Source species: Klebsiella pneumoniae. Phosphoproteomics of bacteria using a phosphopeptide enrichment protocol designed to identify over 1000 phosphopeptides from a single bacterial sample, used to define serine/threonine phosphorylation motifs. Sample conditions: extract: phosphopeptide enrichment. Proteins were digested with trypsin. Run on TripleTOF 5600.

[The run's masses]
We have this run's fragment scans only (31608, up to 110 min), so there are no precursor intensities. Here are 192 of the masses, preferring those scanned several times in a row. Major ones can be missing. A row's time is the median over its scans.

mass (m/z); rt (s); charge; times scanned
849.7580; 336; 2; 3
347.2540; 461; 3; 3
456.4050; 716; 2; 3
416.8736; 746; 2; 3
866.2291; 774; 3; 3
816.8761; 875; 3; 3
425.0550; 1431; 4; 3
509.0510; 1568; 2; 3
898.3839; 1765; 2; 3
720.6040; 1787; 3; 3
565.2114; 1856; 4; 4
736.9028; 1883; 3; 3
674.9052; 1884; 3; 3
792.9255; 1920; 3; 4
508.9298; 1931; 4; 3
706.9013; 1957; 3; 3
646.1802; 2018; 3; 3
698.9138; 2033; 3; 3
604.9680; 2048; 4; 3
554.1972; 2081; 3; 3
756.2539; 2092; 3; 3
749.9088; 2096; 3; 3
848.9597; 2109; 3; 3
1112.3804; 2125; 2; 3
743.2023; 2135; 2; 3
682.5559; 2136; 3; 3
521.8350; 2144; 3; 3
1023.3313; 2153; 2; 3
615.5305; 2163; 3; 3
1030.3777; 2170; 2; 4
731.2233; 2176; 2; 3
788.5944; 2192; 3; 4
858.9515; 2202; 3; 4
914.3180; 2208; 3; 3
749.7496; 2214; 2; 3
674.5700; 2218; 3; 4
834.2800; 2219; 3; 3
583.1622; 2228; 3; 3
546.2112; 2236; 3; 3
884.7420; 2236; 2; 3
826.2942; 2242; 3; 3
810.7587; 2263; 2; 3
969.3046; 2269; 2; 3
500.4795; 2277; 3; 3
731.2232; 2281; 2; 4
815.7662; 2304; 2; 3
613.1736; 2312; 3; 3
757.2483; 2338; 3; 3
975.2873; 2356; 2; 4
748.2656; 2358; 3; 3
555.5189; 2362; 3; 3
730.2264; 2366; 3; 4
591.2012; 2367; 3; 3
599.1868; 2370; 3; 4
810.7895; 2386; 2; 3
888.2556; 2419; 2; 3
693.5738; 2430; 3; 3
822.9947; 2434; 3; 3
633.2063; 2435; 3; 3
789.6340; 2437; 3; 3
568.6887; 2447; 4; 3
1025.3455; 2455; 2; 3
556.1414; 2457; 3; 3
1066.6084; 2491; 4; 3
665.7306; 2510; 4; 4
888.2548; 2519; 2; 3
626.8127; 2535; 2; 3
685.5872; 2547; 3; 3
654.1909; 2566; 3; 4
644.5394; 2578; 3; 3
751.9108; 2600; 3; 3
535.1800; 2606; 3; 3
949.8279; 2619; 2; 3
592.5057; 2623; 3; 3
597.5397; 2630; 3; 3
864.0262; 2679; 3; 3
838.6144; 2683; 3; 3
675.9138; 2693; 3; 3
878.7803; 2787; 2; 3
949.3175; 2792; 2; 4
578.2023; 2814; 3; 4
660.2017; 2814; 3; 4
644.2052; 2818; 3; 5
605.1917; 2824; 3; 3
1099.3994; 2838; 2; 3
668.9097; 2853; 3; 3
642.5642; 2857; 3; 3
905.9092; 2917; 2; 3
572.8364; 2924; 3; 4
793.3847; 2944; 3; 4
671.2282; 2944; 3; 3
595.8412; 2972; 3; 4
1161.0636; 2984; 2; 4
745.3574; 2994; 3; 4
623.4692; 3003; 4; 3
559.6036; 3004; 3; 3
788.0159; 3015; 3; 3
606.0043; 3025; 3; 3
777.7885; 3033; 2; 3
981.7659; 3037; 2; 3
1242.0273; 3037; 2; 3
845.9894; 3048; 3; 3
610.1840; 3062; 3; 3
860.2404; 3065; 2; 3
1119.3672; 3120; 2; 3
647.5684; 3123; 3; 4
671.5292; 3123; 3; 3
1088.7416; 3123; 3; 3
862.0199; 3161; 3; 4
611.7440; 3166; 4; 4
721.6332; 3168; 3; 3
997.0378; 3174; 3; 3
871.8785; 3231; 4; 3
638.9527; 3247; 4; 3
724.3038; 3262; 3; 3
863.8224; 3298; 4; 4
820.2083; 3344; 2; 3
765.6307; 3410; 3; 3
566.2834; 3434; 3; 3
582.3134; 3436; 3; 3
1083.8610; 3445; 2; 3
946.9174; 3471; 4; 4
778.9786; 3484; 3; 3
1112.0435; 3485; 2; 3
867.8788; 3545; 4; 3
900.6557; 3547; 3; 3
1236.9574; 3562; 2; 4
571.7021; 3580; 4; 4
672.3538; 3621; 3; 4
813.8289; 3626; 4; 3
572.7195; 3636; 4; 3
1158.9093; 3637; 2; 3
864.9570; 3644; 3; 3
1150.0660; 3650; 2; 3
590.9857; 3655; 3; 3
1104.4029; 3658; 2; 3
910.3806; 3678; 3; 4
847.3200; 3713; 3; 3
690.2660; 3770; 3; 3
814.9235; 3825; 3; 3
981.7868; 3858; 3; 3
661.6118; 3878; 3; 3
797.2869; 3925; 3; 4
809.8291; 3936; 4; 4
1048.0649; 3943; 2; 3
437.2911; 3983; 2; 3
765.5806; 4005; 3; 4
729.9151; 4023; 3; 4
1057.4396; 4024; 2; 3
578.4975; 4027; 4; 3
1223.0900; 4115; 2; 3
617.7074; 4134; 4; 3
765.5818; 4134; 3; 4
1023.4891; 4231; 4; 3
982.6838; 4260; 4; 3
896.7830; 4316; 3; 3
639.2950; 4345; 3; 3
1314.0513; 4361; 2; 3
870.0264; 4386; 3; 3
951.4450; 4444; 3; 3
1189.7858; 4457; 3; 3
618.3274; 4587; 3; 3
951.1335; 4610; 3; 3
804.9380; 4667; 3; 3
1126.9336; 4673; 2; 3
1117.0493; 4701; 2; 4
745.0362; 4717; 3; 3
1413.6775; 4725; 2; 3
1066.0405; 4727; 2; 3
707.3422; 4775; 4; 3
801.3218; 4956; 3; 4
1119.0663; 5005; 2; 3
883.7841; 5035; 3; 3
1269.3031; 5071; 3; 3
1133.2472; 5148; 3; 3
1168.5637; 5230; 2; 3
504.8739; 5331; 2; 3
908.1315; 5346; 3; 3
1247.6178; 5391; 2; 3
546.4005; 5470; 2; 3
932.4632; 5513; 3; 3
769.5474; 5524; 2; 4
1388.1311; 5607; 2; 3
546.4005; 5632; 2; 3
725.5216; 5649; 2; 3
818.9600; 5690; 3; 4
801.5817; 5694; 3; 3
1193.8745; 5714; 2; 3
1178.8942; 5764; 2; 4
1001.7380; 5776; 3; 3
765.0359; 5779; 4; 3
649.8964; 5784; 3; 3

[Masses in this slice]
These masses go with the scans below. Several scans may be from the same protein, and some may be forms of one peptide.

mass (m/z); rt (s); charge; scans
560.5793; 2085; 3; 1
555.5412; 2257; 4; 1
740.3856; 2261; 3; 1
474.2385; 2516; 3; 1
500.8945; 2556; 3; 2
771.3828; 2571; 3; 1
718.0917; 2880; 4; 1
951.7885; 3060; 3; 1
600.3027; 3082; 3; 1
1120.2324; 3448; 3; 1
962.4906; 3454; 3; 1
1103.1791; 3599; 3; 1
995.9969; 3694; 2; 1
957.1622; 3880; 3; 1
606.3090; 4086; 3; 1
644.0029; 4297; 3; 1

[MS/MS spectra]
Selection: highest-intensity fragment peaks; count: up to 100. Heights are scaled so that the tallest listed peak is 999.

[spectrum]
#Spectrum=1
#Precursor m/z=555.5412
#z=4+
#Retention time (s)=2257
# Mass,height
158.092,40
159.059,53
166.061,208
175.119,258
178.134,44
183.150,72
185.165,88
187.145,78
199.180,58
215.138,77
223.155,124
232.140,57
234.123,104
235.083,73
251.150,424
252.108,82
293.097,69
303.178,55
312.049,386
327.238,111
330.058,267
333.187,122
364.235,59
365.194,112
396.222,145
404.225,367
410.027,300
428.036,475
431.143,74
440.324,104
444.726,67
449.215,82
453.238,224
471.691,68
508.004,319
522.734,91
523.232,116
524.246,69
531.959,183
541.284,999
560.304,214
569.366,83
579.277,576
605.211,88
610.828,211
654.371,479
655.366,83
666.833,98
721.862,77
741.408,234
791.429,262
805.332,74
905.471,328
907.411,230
Fragment matches:
* 175.119 = y(1)
* 232.140 = y(2)
* 333.187 = y(3)
* 404.225 = y(4)
* 541.284 = y(5)
* 654.371 = y(6)
* 791.429 = y(7)
* 396.222 = y(7)(2+)
* 905.471 = y(8)
* 453.238 = y(8)(2+)
* 560.304 = y(10)(2+)
* 610.828 = y(11)(2+)
* 327.238 = b(3)
* 440.324 = b(4)
* 569.366 = b(5)
* 741.408 = b(7)
* 158.092 = y(1)-NH3
* 444.726 = y(8)-NH3(2+)
* 666.833 = y(12)-NH3(2+)
* 187.145 = internal TI-CO
* 215.138 = internal TI
* 223.155 = internal HI-CO
* 251.150 = internal HI
* 252.108 = internal NH
* 365.194 = internal INH
* 431.143 = internal EGDE
Proposed peptides:
1. KVVLEGDEETTINHIHATGR [99%]

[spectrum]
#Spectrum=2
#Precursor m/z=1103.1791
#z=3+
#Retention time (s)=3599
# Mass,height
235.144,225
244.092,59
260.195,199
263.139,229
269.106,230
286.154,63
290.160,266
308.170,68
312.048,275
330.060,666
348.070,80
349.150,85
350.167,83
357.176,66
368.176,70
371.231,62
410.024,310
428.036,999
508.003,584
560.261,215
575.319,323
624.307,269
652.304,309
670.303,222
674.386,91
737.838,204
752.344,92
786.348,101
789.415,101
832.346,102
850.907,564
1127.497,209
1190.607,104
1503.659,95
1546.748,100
Fragment matches:
* 260.195 = y(2)
* 575.319 = y(4)
* 674.386 = y(5)
* 789.415 = y(6)
* 1190.607 = y(10)
* 269.106 = b(2)
* 368.176 = b(3)
* 652.304 = b(5)
* 560.261 = b(9)(2+)
* 670.303 = b(11)(2+)
* 371.231 = y(3)-H2O
* 350.167 = b(3)-H2O
* 624.307 = a(5)
* 349.150 = internal QYG
* 357.176 = internal NEL
Proposed peptides:
1. HMVFHPNQQYGYC[Carbamidomethyl]VNELNSSIDVWELK [90%]

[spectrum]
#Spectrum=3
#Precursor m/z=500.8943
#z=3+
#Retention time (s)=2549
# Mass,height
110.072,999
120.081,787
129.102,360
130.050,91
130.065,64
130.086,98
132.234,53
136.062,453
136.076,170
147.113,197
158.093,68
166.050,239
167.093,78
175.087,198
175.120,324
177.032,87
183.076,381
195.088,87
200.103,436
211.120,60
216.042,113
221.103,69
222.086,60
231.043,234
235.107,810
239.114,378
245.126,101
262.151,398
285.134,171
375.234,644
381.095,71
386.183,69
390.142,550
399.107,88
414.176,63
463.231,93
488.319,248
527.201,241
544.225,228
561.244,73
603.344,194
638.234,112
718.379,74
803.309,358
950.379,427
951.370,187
Fragment matches:
* 147.113 = y(1)
* 390.142 = y(2)
* 527.201 = y(3)
* 803.309 = y(5)
* 950.379 = y(6)
* 544.225 = y(7)(2+)
* 200.103 = b(2)
* 129.102 = y(1)-H2O
* 130.086 = y(1)-NH3
* 638.234 = y(4)-H2O
* 183.076 = b(2)-NH3
* 211.120 = internal TH-CO
* 221.103 = internal TH-H2O
* 239.114 = internal TH
* 285.134 = internal HF
* 381.095 = internal HY[Phospho]
* 386.183 = internal THF
* 414.176 = internal FEH
* 561.244 = internal HFFE
* 110.072 = Imm-H
* 120.081 = Imm-F
* 136.076 = Imm-Y
* 216.042 = Imm-Y(ph)
Proposed peptides:
1. AQITHFFEHY[Phospho]K [99%]

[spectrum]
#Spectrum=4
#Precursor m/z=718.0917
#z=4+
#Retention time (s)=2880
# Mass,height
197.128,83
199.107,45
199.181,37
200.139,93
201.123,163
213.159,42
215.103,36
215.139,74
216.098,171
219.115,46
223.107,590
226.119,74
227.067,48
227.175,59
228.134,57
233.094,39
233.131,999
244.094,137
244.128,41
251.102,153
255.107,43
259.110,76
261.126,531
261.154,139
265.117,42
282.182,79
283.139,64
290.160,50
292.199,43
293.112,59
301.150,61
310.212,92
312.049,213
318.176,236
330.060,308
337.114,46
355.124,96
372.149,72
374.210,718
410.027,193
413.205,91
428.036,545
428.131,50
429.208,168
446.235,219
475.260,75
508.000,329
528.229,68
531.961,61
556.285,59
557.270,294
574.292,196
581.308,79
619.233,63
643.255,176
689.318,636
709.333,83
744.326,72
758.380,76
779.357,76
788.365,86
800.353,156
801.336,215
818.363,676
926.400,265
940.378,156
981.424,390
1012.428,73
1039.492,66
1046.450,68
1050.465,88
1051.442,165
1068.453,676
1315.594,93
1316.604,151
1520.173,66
Fragment matches:
* 261.154 = y(2)
* 318.176 = y(3)
* 446.235 = y(4)
* 574.292 = y(5)
* 689.318 = y(6)
* 818.363 = y(7)
* 981.424 = y(8)
* 1068.453 = y(9)
* 261.126 = b(2)
* 374.210 = b(3)
* 475.260 = b(4)
* 709.333 = b(13)(2+)
* 788.365 = b(15)(2+)
* 244.128 = y(2)-NH3
* 301.150 = y(3)-NH3
* 429.208 = y(4)-NH3
* 557.270 = y(5)-NH3
* 800.353 = y(7)-H2O
* 801.336 = y(7)-NH3
* 1051.442 = y(9)-NH3
* 197.128 = b(2)-CH4SO
* 310.212 = b(3)-CH4SO
* 758.380 = b(7)-NH3
* 779.357 = b(15)-H2O(2+)
* 233.131 = a(2)
* 199.107 = internal PT
* 199.181 = internal IL-CO
* 201.123 = internal TV
* 215.103 = internal VD
* 215.139 = internal LT
* 216.098 = internal DQ-CO
* 223.107 = internal SY-CO
* 227.175 = internal IL
* 244.094 = internal DQ
* 251.102 = internal SY
* 265.117 = internal YE-CO
* 293.112 = internal YE
* 372.149 = internal DQQ
* 413.205 = internal PTVD
* 528.229 = internal PTVDD
* 643.255 = internal PTVDDD
Proposed peptides:
1. M[Oxidation]ILTDGKPTVDDDTGLISYEDQQGNK [99%]

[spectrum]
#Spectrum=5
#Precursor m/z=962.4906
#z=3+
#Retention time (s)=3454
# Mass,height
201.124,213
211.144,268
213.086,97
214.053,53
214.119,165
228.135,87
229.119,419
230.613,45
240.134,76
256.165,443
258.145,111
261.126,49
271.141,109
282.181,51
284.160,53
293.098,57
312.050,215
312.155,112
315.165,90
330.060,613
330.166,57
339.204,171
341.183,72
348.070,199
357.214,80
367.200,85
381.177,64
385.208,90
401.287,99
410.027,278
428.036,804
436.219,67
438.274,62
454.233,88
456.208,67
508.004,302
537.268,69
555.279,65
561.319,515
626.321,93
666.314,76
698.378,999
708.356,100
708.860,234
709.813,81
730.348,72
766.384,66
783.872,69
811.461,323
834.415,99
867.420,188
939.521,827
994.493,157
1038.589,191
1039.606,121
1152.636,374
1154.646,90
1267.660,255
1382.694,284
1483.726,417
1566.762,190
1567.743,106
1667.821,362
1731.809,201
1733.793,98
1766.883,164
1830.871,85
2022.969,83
Fragment matches:
* 401.287 = y(3)
* 561.319 = y(4)
* 698.378 = y(5)
* 811.461 = y(6)
* 939.521 = y(7)
* 1038.589 = y(8)
* 1152.636 = y(9)
* 1267.660 = y(10)
* 1382.694 = y(11)
* 1483.726 = y(12)
* 1731.809 = y(14)
* 1830.871 = y(15)
* 256.165 = b(3)
* 385.208 = b(4)
* 1154.646 = b(12)
* 341.183 = y(5)-NH3(2+)
* 1566.762 = y(13)-CH4SO
* 1667.821 = y(14)-CH4SO
* 1766.883 = y(15)-CH4SO
* 367.200 = b(4)-H2O
* 555.279 = b(6)-H2O
* 357.214 = a(4)
* 201.124 = internal SL
* 214.119 = internal NV
* 228.135 = internal LN
* 229.119 = internal VE
* 271.141 = internal NVG
* 312.155 = internal VET-H2O
* 315.165 = internal SLN
* 330.166 = internal VET
Proposed peptides:
1. GVVETSLNVGVVTM[Oxidation]TDDNVQIHC[Carbamidomethyl]LIR [99%]

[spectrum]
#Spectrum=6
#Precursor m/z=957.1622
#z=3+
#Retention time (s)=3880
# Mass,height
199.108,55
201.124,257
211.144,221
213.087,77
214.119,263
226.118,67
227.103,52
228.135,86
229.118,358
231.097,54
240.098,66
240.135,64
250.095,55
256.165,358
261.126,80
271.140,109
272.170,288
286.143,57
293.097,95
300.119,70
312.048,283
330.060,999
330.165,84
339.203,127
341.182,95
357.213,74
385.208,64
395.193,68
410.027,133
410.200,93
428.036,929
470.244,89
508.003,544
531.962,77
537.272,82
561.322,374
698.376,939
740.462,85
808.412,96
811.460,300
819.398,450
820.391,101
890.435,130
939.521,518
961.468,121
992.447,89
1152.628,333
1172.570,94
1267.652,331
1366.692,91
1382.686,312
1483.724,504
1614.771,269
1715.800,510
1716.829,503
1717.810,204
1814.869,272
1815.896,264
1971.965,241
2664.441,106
Against scan 5, the neutral mass is about 15.99 Da lighter. Shared peaks include scan 5's y(4), y(5), y(6), y(7), y(9), y(10), y(11) and y(12). Moved by the same mass: scan 5's y(14) to 1715.800, y(15) to 1814.869.
Fragment matches:
* 561.322 = y(4)
* 698.376 = y(5)
* 811.460 = y(6)
* 939.521 = y(7)
* 1152.628 = y(9)
* 1267.652 = y(10)
* 1382.686 = y(11)
* 1483.724 = y(12)
* 1614.771 = y(13)
* 1715.800 = y(14)
* 1814.869 = y(15)
* 256.165 = b(3)
* 385.208 = b(4)
* 1717.810 = b(17)
* 341.182 = y(5)-NH3(2+)
* 357.213 = a(4)
* 271.140 = internal NVG
* 330.165 = internal VET
Proposed peptides:
1. GVVETSLNVGVVTMTDDNVQIHC[Carbamidomethyl]LIR [90%]

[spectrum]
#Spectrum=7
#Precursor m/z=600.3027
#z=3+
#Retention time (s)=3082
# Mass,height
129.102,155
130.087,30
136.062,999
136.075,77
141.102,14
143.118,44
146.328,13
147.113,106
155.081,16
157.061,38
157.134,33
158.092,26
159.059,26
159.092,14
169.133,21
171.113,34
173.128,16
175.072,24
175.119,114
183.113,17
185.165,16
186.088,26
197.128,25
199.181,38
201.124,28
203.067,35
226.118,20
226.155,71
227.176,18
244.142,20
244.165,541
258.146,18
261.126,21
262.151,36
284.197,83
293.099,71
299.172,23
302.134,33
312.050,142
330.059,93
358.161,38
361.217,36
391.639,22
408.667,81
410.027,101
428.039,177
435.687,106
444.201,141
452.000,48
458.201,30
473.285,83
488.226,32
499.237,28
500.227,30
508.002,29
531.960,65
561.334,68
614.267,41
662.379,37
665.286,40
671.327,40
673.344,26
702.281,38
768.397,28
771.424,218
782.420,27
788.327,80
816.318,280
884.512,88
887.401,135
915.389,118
Fragment matches:
* 147.113 = y(1)
* 244.165 = y(2)
* 771.424 = y(7)
* 884.512 = y(8)
* 203.067 = b(2)
* 702.281 = b(6)
* 816.318 = b(7)
* 408.667 = b(7)(2+)
* 915.389 = b(8)
* 458.201 = b(8)(2+)
* 129.102 = y(1)-H2O
* 130.087 = y(1)-NH3
* 226.155 = y(2)-H2O
* 175.072 = a(2)
* 788.327 = a(7)
* 887.401 = a(8)
* 284.197 = internal IGL
* 358.161 = internal LED
* 499.237 = internal NRNN
Proposed peptides:
1. SDDNRNNVIGLLEDPK [99%]

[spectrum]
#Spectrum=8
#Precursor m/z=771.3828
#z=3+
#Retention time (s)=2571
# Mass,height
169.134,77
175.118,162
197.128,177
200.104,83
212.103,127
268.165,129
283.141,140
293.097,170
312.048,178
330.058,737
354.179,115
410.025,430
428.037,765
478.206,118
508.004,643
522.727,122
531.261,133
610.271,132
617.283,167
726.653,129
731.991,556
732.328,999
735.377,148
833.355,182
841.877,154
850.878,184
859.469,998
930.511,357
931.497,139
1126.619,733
Fragment matches:
* 175.118 = y(1)
* 859.469 = y(9)
* 930.511 = y(10)
* 1126.619 = y(12)
* 833.355 = b(7)
* 522.727 = b(10)(2+)
* 735.377 = b(7)-H3PO4
* 200.104 = internal GAA
* 212.103 = internal PGG
* 268.165 = internal APV
* 283.141 = internal QPG
* 354.179 = internal PGGAA
Proposed peptides:
1. ISHSS[Phospho]LQPGGAAPVAPSALSAGTR [30%]
2. IS[Phospho]HSSLQPGGAAPVAPSALSAGTR [30%]
3. ISHS[Phospho]SLQPGGAAPVAPSALSAGTR [30%]

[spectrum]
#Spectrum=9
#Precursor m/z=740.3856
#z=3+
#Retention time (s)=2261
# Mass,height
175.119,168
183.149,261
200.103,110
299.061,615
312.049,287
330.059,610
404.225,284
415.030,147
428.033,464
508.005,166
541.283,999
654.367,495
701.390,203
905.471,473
Same neutral mass as scan 1, in a different charge state and at about the same time. Shared peaks include that scan's y(1), y(4), y(5), y(6) and y(8).
Fragment matches:
* 175.119 = y(1)
* 404.225 = y(4)
* 541.283 = y(5)
* 654.367 = y(6)
* 905.471 = y(8)
Proposed peptides:
1. KVVLEGDEETTINHIHATGR [90%]

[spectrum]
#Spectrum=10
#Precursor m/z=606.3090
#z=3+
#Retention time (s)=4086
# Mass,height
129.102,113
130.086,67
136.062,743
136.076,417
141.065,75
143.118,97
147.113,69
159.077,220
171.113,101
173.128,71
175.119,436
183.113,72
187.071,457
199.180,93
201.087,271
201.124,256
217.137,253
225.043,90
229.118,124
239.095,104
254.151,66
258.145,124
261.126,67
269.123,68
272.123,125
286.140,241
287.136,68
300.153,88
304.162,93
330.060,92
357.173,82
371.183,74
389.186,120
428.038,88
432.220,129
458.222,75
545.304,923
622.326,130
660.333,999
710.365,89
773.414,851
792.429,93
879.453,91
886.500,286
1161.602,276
Fragment matches:
* 175.119 = y(1)
* 304.162 = y(2)
* 432.220 = y(3)
* 545.304 = y(4)
* 660.333 = y(5)
* 773.414 = y(6)
* 886.500 = y(7)
* 1161.602 = y(10)
* 187.071 = b(2)
* 286.140 = b(3)
* 357.173 = b(4)
* 287.136 = y(2)-NH3
* 622.326 = y(11)-NH3(2+)
* 159.077 = a(2)
* 258.145 = a(3)
* 143.118 = internal VA-CO
* 171.113 = internal VA
* 201.087 = internal AE
* 201.124 = internal EV-CO
* 229.118 = internal EV
* 272.123 = internal AEA
* 300.153 = internal EVA
* 389.186 = internal SGML
Proposed peptides:
1. GEVAEAVSGMLIDLQER [99%]

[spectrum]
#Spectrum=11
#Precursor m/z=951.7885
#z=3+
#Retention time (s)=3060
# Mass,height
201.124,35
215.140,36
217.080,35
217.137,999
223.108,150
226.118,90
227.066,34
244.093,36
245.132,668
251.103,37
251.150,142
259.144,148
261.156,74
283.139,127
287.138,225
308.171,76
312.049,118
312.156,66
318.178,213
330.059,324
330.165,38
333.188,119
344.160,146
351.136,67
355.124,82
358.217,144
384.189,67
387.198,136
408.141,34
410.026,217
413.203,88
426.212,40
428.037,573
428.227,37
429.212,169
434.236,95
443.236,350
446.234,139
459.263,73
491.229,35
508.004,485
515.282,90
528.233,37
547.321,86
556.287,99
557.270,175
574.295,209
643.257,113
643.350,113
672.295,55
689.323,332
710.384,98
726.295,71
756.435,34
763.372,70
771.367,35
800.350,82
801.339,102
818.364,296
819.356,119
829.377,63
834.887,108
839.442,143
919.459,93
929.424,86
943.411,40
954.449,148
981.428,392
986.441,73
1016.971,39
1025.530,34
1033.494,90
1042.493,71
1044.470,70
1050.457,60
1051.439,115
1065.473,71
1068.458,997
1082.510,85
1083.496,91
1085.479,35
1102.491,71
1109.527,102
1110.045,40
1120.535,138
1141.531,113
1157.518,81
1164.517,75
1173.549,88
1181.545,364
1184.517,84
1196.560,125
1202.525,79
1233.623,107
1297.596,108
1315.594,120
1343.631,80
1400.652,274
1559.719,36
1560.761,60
Compared with scan 4, the neutral mass is about 15.99 Da lighter. Shared peaks include that scan's y(2), y(3), y(4), y(6), y(7), y(8) and y(9). Shifted by that mass: that scan's b(2) to 245.132, b(3) to 358.217, b(4) to 459.263.
Fragment matches:
* 261.156 = y(2)
* 318.178 = y(3)
* 446.234 = y(4)
* 689.323 = y(6)
* 818.364 = y(7)
* 981.428 = y(8)
* 1068.458 = y(9)
* 1181.545 = y(10)
* 245.132 = b(2)
* 358.217 = b(3)
* 459.263 = b(4)
* 574.295 = b(5)
* 1559.719 = b(15)
* 428.227 = y(4)-H2O
* 429.212 = y(4)-NH3
* 557.270 = y(5)-NH3
* 672.295 = y(6)-NH3
* 800.350 = y(7)-H2O
* 801.339 = y(7)-NH3
* 1050.457 = y(9)-H2O
* 1051.439 = y(9)-NH3
* 1164.517 = y(10)-NH3
* 771.367 = b(15)-H2O(2+)
* 217.137 = a(2)
* 201.124 = internal TV
* 215.140 = internal LT
* 217.080 = internal TD
* 223.108 = internal SY-CO
* 244.093 = internal DQ
* 251.103 = internal SY
* 312.156 = internal LTD-H2O
* 330.165 = internal LTD
* 408.141 = internal YED
* 413.203 = internal PTVD
* 528.233 = internal PTVDD
* 643.257 = internal PTVDDD
Proposed peptides:
1. MILTDGKPTVDDDTGLISYEDQQGNK [99%]

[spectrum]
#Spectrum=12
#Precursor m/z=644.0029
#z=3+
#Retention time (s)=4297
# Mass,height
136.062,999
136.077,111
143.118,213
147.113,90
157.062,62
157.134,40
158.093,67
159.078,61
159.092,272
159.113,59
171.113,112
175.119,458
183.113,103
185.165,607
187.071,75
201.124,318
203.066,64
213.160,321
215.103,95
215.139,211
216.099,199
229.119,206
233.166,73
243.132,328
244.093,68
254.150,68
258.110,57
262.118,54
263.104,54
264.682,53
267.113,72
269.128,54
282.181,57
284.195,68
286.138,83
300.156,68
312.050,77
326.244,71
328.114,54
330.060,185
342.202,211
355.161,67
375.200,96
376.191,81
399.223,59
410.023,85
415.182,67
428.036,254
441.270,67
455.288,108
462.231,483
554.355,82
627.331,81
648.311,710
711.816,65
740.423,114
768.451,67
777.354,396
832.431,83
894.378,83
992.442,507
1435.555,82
Fragment matches:
* 175.119 = y(1)
* 375.200 = y(3)
* 462.231 = y(4)
* 648.311 = y(5)
* 777.354 = y(6)
* 992.442 = y(8)
* 213.160 = b(2)
* 326.244 = b(3)
* 455.288 = b(4)
* 554.355 = b(5)
* 768.451 = b(7)
* 158.093 = y(1)-NH3
* 185.165 = a(2)
* 143.118 = internal AV-CO
* 159.078 = internal SA
* 171.113 = internal AV
* 187.071 = internal DA
* 201.124 = internal EV-CO
* 215.103 = internal VD
* 215.139 = internal LE-CO
* 216.099 = internal SQ
* 229.119 = internal EV
* 243.132 = internal LE
* 258.110 = internal QE
* 286.138 = internal VDA
* 342.202 = internal VLE
* 441.270 = internal VLEV
* 159.092 = Imm-W
Proposed peptides:
1. LVLEVVDAVSQEWSAER [99%]

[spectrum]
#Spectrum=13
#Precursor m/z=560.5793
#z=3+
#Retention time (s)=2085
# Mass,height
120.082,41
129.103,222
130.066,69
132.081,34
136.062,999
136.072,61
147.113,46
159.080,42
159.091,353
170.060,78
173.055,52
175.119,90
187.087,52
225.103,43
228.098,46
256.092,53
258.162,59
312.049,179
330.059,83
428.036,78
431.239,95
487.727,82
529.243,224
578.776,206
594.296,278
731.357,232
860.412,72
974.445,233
Fragment matches:
* 175.119 = y(1)
* 431.239 = y(4)
* 594.296 = y(5)
* 731.357 = y(6)
* 860.412 = y(7)
* 974.445 = y(8)
* 487.727 = y(8)(2+)
* 173.055 = b(2)
* 256.092 = b(3)-H2O
* 159.091 = Imm-W
Proposed peptides:
1. DGTWVM[Oxidation]NEHYQGAR [98%]

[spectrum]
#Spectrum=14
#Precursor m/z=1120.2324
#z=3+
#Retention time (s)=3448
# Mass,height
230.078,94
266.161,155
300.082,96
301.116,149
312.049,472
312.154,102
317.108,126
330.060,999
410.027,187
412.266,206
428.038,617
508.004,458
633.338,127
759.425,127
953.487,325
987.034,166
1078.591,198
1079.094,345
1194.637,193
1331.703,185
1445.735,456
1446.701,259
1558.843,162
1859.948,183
Fragment matches:
* 412.266 = y(3)
* 759.425 = y(6)
* 953.487 = y(8)
* 1194.637 = y(10)
* 1331.703 = y(11)
* 1445.735 = y(12)
* 1558.843 = y(13)
* 1078.591 = y(19)(2+)
* 301.116 = b(3)
* 317.108 = internal NDS
* 1079.094 = y(19)(2+) iso1
Proposed peptides:
1. GENDSGSTEVQVALLTAQINHLQGHFAEHKK [90%]

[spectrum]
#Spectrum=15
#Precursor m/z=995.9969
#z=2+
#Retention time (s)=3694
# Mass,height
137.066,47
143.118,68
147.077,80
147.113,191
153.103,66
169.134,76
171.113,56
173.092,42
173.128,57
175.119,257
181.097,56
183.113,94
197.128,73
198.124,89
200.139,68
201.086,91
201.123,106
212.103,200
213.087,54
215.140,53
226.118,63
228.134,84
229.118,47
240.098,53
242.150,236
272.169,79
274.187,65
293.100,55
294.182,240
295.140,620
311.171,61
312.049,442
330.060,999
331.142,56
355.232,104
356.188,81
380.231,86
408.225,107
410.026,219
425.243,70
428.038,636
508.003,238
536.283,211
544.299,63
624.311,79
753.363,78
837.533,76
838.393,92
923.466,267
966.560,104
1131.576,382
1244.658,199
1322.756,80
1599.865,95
Fragment matches:
* 147.113 = y(1)
* 294.182 = y(2)
* 624.311 = y(5)
* 753.363 = y(6)
* 923.466 = y(8)
* 1131.576 = y(10)
* 1244.658 = y(11)
* 181.097 = b(2)-H3PO4
* 295.140 = b(3)-H3PO4
* 408.225 = b(4)-H3PO4
* 536.283 = b(5)-H3PO4
* 242.150 = internal AGL
* 331.142 = internal C[Carbamidomethyl]GL
* 355.232 = internal IQI
Proposed peptides:
1. T[Phospho]PNIQIIHAGLEC[Carbamidomethyl]GLFK [99%]

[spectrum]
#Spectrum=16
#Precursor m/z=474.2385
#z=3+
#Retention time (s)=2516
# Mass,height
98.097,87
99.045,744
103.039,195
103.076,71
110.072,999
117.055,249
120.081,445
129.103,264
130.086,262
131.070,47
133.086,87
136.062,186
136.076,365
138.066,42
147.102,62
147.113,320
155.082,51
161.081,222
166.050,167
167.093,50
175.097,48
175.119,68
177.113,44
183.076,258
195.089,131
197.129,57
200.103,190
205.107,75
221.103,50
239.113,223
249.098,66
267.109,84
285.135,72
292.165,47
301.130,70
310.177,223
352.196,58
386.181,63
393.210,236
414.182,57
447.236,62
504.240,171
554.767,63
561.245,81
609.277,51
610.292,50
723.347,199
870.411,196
Relative to scan 3, the neutral mass is about 79.97 Da lighter. Shared peaks include that scan's b(2) and y(1). Shifted by that mass, divided by the ion's charge: that scan's y(2) to 310.177, y(3) to 447.236, y(5) to 723.347, y(6) to 870.411, y(7)(2+) to 504.240.
Fragment matches:
* 147.113 = y(1)
* 310.177 = y(2)
* 447.236 = y(3)
* 723.347 = y(5)
* 870.411 = y(6)
* 504.240 = y(7)(2+)
* 554.767 = y(8)(2+)
* 200.103 = b(2)
* 129.103 = y(1)-H2O
* 130.086 = y(1)-NH3
* 292.165 = y(2)-H2O
* 183.076 = b(2)-NH3
* 221.103 = internal TH-H2O
* 239.113 = internal TH
* 249.098 = internal EH-H2O
* 267.109 = internal EH
* 285.135 = internal HF
* 301.130 = internal HY
* 352.196 = internal ITH
* 386.181 = internal THF
* 561.245 = internal HFFE
* 110.072 = Imm-H
* 120.081 = Imm-F
* 136.076 = Imm-Y
Proposed peptides:
1. AQITHFFEHYK [99%]

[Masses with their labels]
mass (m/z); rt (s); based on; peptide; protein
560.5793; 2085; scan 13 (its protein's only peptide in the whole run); DGTWVM[Oxidation]NEHYQGAR; Copper homeostasis/adhesion lipoprotein NlpE (A0A919HUP2) (rests on one peptide)
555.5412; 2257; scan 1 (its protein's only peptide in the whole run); KVVLEGDEETTINHIHATGR; sra (rests on one peptide)
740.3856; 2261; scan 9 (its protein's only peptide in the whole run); KVVLEGDEETTINHIHATGR; sra (rests on one peptide)
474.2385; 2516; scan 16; AQITHFFEHYK; Inorganic pyrophosphatase (A0A2G9LFY9)
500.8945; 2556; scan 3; AQITHFFEHY[Phospho]K; Inorganic pyrophosphatase (A0A2G9LFY9)
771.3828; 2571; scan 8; ISHSS[Phospho]LQPGGAAPVAPSALSAGTR (site uncertain); nemA
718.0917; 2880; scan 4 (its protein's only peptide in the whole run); M[Oxidation]ILTDGKPTVDDDTGLISYEDQQGNK; Lipoprotein ygdR (A0A2X3IJR0) (rests on one peptide)
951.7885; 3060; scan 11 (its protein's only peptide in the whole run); MILTDGKPTVDDDTGLISYEDQQGNK; Lipoprotein ygdR (A0A2X3IJR0) (rests on one peptide)
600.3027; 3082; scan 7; SDDNRNNVIGLLEDPK; trpS
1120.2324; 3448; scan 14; GENDSGSTEVQVALLTAQINHLQGHFAEHKK; rpsO
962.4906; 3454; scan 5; GVVETSLNVGVVTM[Oxidation]TDDNVQIHC[Carbamidomethyl]LIR; Cytosol non-specific dipeptidase (A0AB73VWP7)
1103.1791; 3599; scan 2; HMVFHPNQQYGYC[Carbamidomethyl]VNELNSSIDVWELK; pgl
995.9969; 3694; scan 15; T[Phospho]PNIQIIHAGLEC[Carbamidomethyl]GLFK; Cytosol non-specific dipeptidase (A0AB73VWP7)
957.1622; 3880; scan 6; GVVETSLNVGVVTMTDDNVQIHC[Carbamidomethyl]LIR; Cytosol non-specific dipeptidase (A0AB73VWP7)
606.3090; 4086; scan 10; GEVAEAVSGMLIDLQER; trpS
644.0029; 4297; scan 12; LVLEVVDAVSQEWSAER; nemA

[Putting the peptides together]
- Scans 5, 6 and 15: 2 peptides of Cytosol non-specific dipeptidase (DM078_24590, A0AB73VWP7). These scans cover residues 340-365 and 422-438 of its 485 residues.
- Scans 7 and 10: 2 peptides of Tryptophan--tRNA ligase (trpS, A0A332Y4A7). These scans cover residues 199-214 and 275-291 of its 334 residues.
- Scans 8 and 12: 2 peptides of N-ethylmaleimide reductase (nemA, A0A377W082). These scans cover residues 326-349 and 432-448 of its 583 residues.